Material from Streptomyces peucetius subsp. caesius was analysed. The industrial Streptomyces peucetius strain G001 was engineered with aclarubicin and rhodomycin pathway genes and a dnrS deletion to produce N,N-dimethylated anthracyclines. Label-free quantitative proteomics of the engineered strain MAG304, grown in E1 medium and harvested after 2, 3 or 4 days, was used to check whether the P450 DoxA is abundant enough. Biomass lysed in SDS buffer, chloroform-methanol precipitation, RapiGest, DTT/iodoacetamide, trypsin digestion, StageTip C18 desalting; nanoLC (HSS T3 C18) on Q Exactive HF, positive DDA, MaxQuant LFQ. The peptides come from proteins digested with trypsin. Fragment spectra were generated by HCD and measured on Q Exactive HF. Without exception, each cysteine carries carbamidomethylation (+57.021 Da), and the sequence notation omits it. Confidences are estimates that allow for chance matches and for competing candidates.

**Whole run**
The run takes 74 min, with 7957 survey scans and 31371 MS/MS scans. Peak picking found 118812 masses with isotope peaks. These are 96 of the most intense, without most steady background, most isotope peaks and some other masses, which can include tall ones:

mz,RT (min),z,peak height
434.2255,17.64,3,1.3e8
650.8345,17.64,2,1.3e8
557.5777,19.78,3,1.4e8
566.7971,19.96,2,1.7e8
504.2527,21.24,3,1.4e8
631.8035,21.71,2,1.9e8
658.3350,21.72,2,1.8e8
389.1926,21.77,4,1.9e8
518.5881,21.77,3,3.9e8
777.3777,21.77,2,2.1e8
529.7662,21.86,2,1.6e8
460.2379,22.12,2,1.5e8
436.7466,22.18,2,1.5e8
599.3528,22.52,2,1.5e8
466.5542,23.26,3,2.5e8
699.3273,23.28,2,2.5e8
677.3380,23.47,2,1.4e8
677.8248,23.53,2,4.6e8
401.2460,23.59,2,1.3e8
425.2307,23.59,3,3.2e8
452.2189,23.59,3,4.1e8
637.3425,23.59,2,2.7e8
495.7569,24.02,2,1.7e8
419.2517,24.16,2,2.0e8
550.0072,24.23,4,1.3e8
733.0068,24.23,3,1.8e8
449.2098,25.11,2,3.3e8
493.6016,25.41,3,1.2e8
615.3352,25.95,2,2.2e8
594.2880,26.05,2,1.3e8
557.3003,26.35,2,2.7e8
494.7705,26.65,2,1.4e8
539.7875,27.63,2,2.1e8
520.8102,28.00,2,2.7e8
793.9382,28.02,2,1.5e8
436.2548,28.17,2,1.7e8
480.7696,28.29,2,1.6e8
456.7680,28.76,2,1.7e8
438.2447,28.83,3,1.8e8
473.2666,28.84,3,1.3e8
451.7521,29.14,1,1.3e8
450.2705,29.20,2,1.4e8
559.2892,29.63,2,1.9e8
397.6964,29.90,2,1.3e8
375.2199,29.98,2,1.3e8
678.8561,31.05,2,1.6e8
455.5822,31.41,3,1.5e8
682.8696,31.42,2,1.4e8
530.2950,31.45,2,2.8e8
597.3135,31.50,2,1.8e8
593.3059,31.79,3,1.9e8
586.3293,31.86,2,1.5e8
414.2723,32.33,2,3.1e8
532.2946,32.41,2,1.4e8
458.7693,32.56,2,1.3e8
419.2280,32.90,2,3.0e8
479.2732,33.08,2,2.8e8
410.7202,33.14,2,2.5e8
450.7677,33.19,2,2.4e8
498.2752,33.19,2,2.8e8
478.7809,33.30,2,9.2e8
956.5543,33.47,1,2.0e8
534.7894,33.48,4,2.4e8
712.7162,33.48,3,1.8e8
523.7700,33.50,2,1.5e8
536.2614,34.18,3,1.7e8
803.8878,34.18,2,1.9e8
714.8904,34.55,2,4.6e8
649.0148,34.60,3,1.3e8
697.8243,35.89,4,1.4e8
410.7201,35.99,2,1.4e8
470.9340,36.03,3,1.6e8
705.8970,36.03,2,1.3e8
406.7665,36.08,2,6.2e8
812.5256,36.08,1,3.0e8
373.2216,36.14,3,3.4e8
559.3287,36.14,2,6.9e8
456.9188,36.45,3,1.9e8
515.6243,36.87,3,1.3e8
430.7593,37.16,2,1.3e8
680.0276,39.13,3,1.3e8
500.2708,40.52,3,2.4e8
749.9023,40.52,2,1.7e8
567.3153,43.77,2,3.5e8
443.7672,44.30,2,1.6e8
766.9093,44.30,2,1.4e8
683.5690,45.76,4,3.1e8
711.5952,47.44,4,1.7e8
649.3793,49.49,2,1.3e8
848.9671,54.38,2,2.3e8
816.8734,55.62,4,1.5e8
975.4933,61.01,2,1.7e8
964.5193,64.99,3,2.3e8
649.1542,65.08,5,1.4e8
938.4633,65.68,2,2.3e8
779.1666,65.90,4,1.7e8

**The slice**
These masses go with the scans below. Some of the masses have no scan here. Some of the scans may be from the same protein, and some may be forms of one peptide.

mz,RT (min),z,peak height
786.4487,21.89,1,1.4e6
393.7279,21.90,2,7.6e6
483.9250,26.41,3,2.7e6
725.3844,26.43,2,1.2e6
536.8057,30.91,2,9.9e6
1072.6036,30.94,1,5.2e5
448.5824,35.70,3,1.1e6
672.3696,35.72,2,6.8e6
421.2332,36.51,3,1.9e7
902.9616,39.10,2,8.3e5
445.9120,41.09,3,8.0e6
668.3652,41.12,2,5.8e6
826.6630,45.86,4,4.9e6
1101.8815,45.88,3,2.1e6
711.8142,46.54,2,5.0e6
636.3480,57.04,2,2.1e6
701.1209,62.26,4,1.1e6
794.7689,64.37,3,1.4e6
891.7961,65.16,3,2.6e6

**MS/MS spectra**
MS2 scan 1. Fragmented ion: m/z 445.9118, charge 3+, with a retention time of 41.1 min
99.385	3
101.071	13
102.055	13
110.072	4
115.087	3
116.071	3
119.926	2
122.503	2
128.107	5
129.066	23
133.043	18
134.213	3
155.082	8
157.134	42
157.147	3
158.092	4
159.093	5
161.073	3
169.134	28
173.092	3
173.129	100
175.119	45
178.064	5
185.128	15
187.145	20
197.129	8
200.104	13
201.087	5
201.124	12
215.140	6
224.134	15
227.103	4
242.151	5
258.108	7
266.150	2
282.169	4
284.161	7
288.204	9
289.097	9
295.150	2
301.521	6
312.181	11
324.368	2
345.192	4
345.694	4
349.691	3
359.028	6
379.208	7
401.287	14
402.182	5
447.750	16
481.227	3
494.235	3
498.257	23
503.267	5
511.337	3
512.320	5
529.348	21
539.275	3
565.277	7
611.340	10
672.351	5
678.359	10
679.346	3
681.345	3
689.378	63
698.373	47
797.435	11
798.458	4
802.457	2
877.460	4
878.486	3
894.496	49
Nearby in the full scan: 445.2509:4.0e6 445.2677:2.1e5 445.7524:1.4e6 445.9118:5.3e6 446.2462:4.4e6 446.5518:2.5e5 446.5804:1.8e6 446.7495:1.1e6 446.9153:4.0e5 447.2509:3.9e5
Proposed sequence: LAGAEPVSLWHR, probability 99%
Labelled peaks:
Imm-E	102.06
Imm-H	110.07
a2	157.13
y1-NH3	158.09
Imm-W	159.09
y1	175.12
b2	185.13
int. AGA	200.10
b3	242.15
int. GAE	258.11
int. PVS-H2O	266.15
int. PVS	284.16
y2-NH3	295.15
y2	312.18
y5 2+	349.69
y7 2+	447.75
y3-NH3	481.23
y3	498.26
y8-H2O 2+	503.27
b6	539.28
y4	611.34
y5-NH3	681.35
y5	698.37
y6	797.44
y7-NH3	877.46
y7	894.50
Looks chimeric with: SLCQLLR, charge 2, m/z 445.25; its peaks: b2 201.12, y2 288.20, y3 401.29, y4 529.35, y5 689.38, y6 802.46

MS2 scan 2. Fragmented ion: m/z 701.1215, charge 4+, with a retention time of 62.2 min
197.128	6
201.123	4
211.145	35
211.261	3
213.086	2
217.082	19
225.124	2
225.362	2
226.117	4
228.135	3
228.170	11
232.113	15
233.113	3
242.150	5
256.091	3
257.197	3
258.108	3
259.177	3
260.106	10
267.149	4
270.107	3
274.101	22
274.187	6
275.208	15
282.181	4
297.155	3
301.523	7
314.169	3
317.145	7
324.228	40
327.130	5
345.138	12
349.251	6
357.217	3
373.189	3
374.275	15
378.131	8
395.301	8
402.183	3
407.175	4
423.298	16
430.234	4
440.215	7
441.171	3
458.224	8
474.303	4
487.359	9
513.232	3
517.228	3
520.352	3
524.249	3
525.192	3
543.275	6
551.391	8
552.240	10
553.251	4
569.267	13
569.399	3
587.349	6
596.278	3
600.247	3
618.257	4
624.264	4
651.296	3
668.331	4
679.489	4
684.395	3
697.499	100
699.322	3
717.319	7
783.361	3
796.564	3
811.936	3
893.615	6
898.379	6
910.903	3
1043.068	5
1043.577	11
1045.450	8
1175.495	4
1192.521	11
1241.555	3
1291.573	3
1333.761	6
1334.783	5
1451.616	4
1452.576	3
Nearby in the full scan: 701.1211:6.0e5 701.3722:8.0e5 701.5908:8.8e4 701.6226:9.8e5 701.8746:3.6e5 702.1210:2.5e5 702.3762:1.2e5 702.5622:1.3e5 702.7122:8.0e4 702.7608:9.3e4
Proposed sequence: SEGALCVFFDDVKGPDGNPVPLIVKK, probability 99%
Labelled peaks:
b2	217.08
int. GAL	242.15
b3-H2O	256.09
y2-H2O	257.20
int. EGA	258.11
int. GPD	270.11
b3	274.10
y2	275.21
a4	317.15
int. PLI	324.23
b4-H2O	327.13
b4	345.14
y6 2+	349.25
int. LCV	373.19
y3	374.28
int. FDD	378.13
int. CVF	407.18
int. VPLI	423.30
b5-H2O	440.22
b5	458.22
y4	487.36
int. PVPLI	520.35
int. PLIVK	551.39
b6-H2O	600.25
b6	618.26
y6	697.50
b7-H2O	699.32
b7	717.32
y7	796.56
y8	893.62
y19 2+	1043.07
y19 2+ isotope	1043.58
y13	1333.76

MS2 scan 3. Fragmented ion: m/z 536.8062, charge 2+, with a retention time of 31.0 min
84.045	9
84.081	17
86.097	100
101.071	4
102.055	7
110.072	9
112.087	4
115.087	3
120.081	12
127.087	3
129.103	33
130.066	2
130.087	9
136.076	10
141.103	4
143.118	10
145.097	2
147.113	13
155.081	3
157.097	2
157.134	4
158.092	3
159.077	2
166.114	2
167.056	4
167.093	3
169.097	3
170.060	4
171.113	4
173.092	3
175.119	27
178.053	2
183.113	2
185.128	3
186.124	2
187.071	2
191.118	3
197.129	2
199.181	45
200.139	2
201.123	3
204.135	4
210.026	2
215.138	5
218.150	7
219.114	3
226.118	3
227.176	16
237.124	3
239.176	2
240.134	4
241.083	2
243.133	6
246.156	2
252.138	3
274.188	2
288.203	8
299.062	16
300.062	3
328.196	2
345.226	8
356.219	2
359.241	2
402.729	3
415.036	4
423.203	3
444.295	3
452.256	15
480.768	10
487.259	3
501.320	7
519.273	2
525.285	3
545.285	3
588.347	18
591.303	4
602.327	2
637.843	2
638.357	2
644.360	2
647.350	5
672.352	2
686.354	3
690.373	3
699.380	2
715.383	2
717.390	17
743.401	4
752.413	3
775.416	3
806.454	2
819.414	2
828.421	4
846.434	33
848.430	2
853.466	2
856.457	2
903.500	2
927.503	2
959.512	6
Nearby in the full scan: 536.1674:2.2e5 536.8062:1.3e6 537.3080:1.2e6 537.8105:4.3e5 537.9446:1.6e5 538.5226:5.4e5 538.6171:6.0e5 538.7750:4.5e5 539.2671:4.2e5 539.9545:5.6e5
Proposed sequence: ILEESGVAVR, probability 85%; LLEESGVAVR, probability 15%
I/L variants: identical fragment masses.
Labelled peaks (best match):
Imm-E-H2O	84.05
Imm-L/I	86.10
Imm-E	102.06
Imm-R-NH3	112.09
int. GV-CO	129.10
int. VA-CO	143.12
int. GV	157.10
y1-NH3	158.09
int. VA	171.11
y1	175.12
a2	199.18
int. LE-CO	215.14
b2	227.18
int. LE	243.13
y2	274.19
y3-NH3	328.20
y3	345.23
b3	356.22
y4	444.30
y5	501.32
y6	588.35
y7-H2O	699.38
y7	717.39
y8-H2O	828.42
y8	846.43
y9	959.51

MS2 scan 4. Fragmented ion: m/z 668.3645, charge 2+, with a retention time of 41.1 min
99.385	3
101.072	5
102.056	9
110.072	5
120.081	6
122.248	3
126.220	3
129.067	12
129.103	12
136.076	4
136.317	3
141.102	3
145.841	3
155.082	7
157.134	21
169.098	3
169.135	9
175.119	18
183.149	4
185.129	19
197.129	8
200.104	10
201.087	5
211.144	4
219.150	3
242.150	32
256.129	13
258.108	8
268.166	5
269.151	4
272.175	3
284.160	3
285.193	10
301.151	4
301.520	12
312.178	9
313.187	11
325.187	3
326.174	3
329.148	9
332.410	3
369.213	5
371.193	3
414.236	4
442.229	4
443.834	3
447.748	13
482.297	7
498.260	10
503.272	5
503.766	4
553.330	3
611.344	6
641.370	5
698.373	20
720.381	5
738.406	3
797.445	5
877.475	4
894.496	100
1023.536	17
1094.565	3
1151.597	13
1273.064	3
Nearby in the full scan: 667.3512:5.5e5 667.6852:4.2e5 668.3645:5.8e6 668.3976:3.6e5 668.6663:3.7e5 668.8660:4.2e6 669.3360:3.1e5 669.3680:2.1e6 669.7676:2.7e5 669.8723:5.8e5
The same neutral mass as scan 1, at another charge and at about the same time. The peaks in common include scan 1's y1, y2, y3, y4, y5, y6, y7 and y7 2+.
Proposed sequence: LAGAEPVSLWHR, probability 99%
Labelled peaks:
int. AG-CO	101.07
Imm-E	102.06
Imm-H	110.07
int. AG	129.07
a2	157.13
int. PV-CO	169.14
y1	175.12
b2	185.13
int. PV	197.13
int. AGA	200.10
int. AE	201.09
b3	242.15
int. GAE	258.11
int. PVS	284.16
a4	285.19
y2	312.18
b4	313.19
int. EPV	326.17
int. AGAE	329.15
a5	414.24
b5	442.23
y7 2+	447.75
y3	498.26
y8-H2O 2+	503.27
y4	611.34
y5	698.37
int. PVSLWH	720.38
y6	797.45
y7-NH3	877.48
y7	894.50
y8	1023.54
y9	1094.57
y10	1151.60

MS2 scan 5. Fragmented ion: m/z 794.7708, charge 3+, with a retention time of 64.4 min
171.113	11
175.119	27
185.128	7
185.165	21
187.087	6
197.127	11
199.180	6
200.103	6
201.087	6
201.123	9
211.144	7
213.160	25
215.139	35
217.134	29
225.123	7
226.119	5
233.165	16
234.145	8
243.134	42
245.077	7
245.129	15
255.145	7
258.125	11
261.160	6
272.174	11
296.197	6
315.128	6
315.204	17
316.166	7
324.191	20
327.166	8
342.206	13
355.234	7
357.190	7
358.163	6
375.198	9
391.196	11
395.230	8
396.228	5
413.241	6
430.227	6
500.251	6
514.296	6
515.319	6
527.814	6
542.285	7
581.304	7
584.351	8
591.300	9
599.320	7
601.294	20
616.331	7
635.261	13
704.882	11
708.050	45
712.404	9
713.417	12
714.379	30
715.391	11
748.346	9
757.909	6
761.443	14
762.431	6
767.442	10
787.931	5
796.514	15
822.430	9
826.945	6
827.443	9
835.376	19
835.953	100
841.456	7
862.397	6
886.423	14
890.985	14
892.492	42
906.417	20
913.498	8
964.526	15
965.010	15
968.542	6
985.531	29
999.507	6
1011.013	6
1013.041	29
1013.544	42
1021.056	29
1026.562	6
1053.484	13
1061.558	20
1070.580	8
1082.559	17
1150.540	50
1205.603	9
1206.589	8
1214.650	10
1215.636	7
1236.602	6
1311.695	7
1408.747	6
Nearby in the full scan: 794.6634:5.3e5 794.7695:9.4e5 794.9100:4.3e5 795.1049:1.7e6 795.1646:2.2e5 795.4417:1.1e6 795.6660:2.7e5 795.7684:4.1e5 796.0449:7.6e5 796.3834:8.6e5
Proposed sequence: ELVAWLPTQLGLGAGDRVAYPR, probability 90%
Labelled peaks:
y1	175.12
a2	215.14
b2-H2O	225.12
b2	243.13
y4-NH3 2+	245.13
y2-NH3	255.15
y2	272.17
b3-H2O	324.19
int. PTQ	327.17
b3	342.21
int. VAW	357.19
b4-H2O	395.23
b4	413.24
y7-NH3 2+	430.23
b5-H2O	581.30
b5	599.32
y12 2+	616.33
b6	712.40
y6	761.44
y16-H2O 2+	826.95
y16-NH3 2+	827.44
y16 2+	835.95
y17 2+	892.49
y18 2+	985.53
y19 2+	1021.06
y10	1061.56
y20 2+	1070.58

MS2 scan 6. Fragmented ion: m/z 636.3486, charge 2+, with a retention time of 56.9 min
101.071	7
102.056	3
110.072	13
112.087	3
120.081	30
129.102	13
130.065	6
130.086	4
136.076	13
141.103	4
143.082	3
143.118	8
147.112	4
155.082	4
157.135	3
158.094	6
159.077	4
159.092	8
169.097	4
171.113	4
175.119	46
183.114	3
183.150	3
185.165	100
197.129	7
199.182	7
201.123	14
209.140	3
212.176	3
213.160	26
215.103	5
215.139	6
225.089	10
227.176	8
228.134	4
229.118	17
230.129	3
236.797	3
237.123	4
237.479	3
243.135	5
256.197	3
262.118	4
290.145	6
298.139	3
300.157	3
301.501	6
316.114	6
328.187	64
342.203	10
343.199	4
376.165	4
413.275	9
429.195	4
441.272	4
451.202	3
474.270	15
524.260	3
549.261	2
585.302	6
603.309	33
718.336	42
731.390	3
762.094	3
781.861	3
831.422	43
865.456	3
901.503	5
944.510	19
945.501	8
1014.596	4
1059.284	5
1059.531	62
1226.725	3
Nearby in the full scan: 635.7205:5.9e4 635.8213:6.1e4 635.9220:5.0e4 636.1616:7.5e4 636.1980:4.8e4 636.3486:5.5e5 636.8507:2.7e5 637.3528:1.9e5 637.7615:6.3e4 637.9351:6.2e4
Proposed sequence: LVDLLDEAIDR, probability 99%
Labelled peaks:
Imm-E	102.06
Imm-R-NH3	112.09
y1-NH3	158.09
y1	175.12
a2	185.17
int. LL-CO	199.18
int. DL-CO	201.12
b2	213.16
int. VD	215.10
int. LL	227.18
int. DL	229.12
y2	290.15
int. AID	300.16
int. DEA	316.11
b3	328.19
int. DLL	342.20
a4	413.28
int. LDEA	429.20
b4	441.27
y4	474.27
y5-H2O	585.30
y5	603.31
y6	718.34
y7	831.42
y8	944.51
y9	1059.53

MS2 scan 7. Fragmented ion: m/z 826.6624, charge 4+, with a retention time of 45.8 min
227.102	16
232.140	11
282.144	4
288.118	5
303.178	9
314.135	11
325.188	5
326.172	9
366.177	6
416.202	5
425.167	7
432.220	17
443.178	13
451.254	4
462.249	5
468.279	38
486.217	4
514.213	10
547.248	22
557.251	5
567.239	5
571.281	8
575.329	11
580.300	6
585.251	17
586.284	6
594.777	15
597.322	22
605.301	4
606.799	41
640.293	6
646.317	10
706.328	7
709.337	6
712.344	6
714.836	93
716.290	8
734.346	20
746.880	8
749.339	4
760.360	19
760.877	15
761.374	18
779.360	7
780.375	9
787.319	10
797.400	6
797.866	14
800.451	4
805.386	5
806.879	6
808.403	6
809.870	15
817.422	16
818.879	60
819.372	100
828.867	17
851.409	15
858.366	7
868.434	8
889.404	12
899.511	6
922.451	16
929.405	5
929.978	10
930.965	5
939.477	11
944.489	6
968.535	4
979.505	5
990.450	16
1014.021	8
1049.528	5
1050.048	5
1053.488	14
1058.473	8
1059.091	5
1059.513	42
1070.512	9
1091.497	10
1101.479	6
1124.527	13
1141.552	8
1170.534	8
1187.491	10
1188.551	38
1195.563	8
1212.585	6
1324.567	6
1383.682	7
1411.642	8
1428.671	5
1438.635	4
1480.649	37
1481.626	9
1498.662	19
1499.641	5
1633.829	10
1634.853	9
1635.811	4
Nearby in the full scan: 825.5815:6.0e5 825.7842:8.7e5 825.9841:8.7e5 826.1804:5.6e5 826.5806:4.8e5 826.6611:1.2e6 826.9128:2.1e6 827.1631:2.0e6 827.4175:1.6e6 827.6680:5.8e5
Proposed sequence: YRGEVEPLDPVAGHIPGAVSAPTTENVDAEGR, probability 99%
Labelled peaks:
y2	232.14
int. PVAG	325.19
int. VEP	326.17
b7 2+	416.20
y4	432.22
int. PVAGH	462.25
y5	547.25
int. PVAGHI	575.33
y11 2+	594.78
b5	605.30
y6	646.32
y14-NH3 2+	714.84
b6	734.35
y7	760.36
b14 2+	760.88
b14 2+ isotope	761.37
b15 2+	817.42
y8	889.40
b18 2+	929.98
b8	944.49
b19 2+	979.51
y9	990.45
b20-H2O 2+	1014.02
b9	1059.51
y10	1091.50
y11-H2O	1170.53
y11	1188.55
b13	1383.68
y14-NH3	1428.67
b15	1633.83

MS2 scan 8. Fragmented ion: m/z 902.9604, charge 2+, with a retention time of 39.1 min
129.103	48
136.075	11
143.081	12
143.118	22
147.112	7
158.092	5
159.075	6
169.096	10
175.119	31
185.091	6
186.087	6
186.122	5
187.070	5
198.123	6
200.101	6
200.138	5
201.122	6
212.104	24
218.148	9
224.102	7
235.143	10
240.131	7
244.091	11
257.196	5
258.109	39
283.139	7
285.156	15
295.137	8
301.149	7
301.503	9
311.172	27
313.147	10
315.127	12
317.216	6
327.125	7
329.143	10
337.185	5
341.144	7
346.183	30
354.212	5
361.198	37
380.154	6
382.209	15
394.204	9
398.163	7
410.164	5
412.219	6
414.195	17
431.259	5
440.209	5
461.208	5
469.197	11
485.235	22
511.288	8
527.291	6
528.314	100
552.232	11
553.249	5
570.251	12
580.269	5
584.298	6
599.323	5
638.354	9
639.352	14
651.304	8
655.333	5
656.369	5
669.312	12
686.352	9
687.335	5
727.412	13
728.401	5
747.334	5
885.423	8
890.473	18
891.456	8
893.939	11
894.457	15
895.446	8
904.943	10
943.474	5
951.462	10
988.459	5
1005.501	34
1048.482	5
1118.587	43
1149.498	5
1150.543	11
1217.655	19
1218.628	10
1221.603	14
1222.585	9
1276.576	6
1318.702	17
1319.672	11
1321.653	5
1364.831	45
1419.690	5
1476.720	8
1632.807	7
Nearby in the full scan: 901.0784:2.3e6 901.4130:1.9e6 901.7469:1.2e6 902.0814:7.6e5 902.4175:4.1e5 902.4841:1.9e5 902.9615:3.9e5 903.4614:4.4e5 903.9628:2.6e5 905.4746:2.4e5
Proposed sequence: AADAGTTVIDYAQPNVAK, probability 99%
Labelled peaks:
y1-H2O	129.10
Imm-Y	136.08
b2	143.08
y1	147.11
y2-H2O	200.14
y2-NH3	201.12
y2	218.15
int. DAG	244.09
b3	258.11
int. NVA	285.16
a4	301.15
int. PNV	311.17
y3	317.22
b4	329.14
int. PNVA	382.21
y4	431.26
b6-H2O	469.20
y5-NH3	511.29
y5	528.31
b7-H2O	570.25
y6-NH3	639.35
y6	656.37
b8-H2O	669.31
b8	687.34
y7	727.41
y8	890.47
p-H2O 2+	893.94
p-NH3 2+	894.46
y9-NH3	988.46
y9	1005.50
y10	1118.59
y11	1217.66
y12	1318.70

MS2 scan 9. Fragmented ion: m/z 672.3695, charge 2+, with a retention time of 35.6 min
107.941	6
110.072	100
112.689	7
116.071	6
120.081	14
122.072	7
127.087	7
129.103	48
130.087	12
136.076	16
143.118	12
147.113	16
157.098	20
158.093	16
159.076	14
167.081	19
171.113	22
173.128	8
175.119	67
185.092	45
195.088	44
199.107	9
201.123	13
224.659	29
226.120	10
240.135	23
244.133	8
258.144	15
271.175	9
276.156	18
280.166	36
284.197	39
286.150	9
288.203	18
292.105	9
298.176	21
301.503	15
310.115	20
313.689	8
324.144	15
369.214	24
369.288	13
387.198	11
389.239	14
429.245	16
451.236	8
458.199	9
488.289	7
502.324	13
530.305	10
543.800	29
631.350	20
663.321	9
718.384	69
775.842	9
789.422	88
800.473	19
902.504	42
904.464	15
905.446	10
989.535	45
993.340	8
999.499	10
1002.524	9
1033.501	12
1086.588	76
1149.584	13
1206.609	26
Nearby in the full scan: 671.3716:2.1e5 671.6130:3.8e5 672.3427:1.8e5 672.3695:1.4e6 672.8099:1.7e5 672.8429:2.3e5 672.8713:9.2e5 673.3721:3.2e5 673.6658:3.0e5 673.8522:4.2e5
Proposed sequence: ASVPSLASTVQQR, probability 99%
Labelled peaks:
y1-NH3	158.09
b2	159.08
y1	175.12
b3-H2O	240.14
b3	258.14
int. PSL-H2O	280.17
y2-NH3	286.15
int. PSL	298.18
int. PSLA	369.21
y4	530.31
y10 2+	543.80
y5	631.35
y6	718.38
y7	789.42
y8	902.50
y9	989.54
y10	1086.59

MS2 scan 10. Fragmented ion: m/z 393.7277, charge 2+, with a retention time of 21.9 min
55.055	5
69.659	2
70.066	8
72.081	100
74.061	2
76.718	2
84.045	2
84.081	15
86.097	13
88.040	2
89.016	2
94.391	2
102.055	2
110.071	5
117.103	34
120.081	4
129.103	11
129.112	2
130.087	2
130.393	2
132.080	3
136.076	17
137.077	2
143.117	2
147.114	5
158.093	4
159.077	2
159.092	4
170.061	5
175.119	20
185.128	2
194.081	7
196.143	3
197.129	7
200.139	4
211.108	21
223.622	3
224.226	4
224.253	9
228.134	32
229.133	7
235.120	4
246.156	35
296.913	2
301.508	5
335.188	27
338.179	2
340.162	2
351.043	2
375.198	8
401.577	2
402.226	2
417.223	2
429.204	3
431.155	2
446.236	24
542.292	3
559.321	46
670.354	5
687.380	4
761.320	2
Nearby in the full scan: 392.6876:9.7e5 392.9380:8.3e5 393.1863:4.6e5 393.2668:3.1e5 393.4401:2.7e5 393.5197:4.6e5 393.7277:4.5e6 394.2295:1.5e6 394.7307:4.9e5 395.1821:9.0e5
Proposed sequence: VQLAEAR, probability 99%
Labelled peaks:
Imm-V	72.08
Imm-E-H2O	84.05
Imm-L/I	86.10
Imm-E	102.06
y1-NH3	158.09
y1	175.12
int. LA	185.13
a2	200.14
b2-NH3	211.11
y4 2+	223.62
b2	228.13
y2-NH3	229.13
y2	246.16
y6-H2O 2+	335.19
y3	375.20
y4	446.24
y5-NH3	542.29
y5	559.32
y6-NH3	670.35
y6	687.38

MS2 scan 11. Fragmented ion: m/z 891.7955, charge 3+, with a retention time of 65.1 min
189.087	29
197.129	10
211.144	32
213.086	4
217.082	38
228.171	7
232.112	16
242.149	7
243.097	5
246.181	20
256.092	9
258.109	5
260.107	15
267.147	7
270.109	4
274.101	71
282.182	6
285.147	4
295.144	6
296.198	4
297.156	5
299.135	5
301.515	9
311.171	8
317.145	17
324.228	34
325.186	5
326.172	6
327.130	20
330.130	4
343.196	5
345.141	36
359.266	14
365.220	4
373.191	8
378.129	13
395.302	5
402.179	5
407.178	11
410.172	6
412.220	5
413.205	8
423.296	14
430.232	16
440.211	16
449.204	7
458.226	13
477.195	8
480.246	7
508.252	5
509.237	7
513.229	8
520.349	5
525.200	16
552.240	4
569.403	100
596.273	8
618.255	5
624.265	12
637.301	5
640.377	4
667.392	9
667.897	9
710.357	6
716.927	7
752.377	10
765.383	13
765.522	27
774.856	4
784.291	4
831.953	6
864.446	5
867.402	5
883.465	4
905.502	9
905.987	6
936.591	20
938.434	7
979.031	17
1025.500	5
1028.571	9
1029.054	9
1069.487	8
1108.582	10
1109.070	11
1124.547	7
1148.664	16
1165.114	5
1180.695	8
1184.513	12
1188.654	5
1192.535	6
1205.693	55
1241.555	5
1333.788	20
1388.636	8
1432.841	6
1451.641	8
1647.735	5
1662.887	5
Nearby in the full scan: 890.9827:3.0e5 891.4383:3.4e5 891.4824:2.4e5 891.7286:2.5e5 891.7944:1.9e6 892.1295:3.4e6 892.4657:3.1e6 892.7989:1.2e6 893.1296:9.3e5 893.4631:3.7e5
Compared with scan 2, this peptide measures about 128.09 Da lighter. Recurring here: that scan's b2, b3, b4, b5 and b6. Moved by the same mass: scan 2's y3 to 246.18 (y2 here), y4 to 359.27 (y3 here), y6 to 569.40 (y5 here), y8 to 765.52 (y7 here), y13 to 1205.69 (y12 here).
Proposed sequence: SEGALCVFFDDVKGPDGNPVPLIVK, probability 99%
Labelled peaks:
a2	189.09
int. PV	197.13
int. PL	211.14
int. PD	213.09
b2	217.08
y2-H2O	228.17
int. CV-CO	232.11
int. GAL	242.15
y2	246.18
b3-H2O	256.09
int. EGA	258.11
int. CV	260.11
int. FF-CO	267.15
int. GPD	270.11
b3	274.10
int. FF	295.14
int. NPV	311.17
a4	317.15
int. PLI	324.23
b4-H2O	327.13
int. DDV	330.13
int. DVK	343.20
b4	345.14
y3	359.27
int. LCV	373.19
int. FDD	378.13
int. GALC	402.18
int. CVF	407.18
int. FFD	410.17
int. VPLI	423.30
a5	430.23
b5-H2O	440.21
b5	458.23
int. FDDV	477.20
int. VFFD	509.24
int. PVPLI	520.35
int. FFDD	525.20
y5	569.40
b6	618.26
y13 2+	667.39
y13 2+ isotope	667.90
y14 2+	716.93
y7	765.52
y16 2+	831.95
y17 2+	905.50
y9	936.59
y18 2+	979.03
y19 2+	1028.57
y20 2+	1108.58
y11	1148.66
y21 2+	1165.11
y12-NH3	1188.65
y12	1205.69
y13	1333.79
y14	1432.84
b13-NH3	1451.64
y16	1662.89

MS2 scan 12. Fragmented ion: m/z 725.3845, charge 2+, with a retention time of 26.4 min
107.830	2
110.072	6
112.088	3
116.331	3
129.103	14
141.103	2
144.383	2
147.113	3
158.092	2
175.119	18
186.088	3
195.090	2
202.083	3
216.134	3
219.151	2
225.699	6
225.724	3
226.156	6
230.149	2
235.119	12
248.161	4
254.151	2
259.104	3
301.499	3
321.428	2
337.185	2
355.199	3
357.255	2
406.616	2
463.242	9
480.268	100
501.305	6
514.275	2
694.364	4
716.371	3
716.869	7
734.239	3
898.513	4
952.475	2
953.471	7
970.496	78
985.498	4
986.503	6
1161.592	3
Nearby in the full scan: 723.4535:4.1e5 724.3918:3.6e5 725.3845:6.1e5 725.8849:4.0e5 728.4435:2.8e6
Proposed sequence: NSGVRLEVDPHAR, probability 99%
Labelled peaks:
Imm-H	110.07
Imm-R-NH3	112.09
y1-NH3	158.09
y1	175.12
b2	202.08
int. PH	235.12
b3	259.10
y4-NH3	463.24
y4	480.27
b5	514.28
y6	694.36
p-H2O 2+	716.37
p-NH3 2+	716.87
b9-NH3	953.47
b9	970.50

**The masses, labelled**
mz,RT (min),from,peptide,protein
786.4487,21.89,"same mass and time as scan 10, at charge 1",VQLAEAR,-
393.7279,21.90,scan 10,VQLAEAR,-
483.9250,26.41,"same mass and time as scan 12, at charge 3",NSGVRLEVDPHAR,-
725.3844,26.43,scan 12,NSGVRLEVDPHAR,-
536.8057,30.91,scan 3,ILEESGVAVR,argS
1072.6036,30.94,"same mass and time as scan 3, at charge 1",ILEESGVAVR,argS
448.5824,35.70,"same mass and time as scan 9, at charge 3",ASVPSLASTVQQR,argS
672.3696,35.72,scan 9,ASVPSLASTVQQR,argS
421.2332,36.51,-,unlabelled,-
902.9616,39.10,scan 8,AADAGTTVIDYAQPNVAK,argS
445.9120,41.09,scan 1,LAGAEPVSLWHR,-
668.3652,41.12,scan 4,LAGAEPVSLWHR,-
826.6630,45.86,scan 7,YRGEVEPLDPVAGHIPGAVSAPTTENVDAEGR,-
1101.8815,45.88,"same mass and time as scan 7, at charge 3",YRGEVEPLDPVAGHIPGAVSAPTTENVDAEGR,-
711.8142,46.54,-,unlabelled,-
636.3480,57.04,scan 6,LVDLLDEAIDR,argS
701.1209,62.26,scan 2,SEGALCVFFDDVKGPDGNPVPLIVKK,argS
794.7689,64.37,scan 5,ELVAWLPTQLGLGAGDRVAYPR,-
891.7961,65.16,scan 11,SEGALCVFFDDVKGPDGNPVPLIVK,argS

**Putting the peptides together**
- Scans 2, 3, 6, 8, 9 and 11: 6 peptides of Arginine--tRNA ligase (argS, A0ABY6ID67). These scans cover residues 2-14, 122-139, 295-330 and 414-424 of its 602 residues.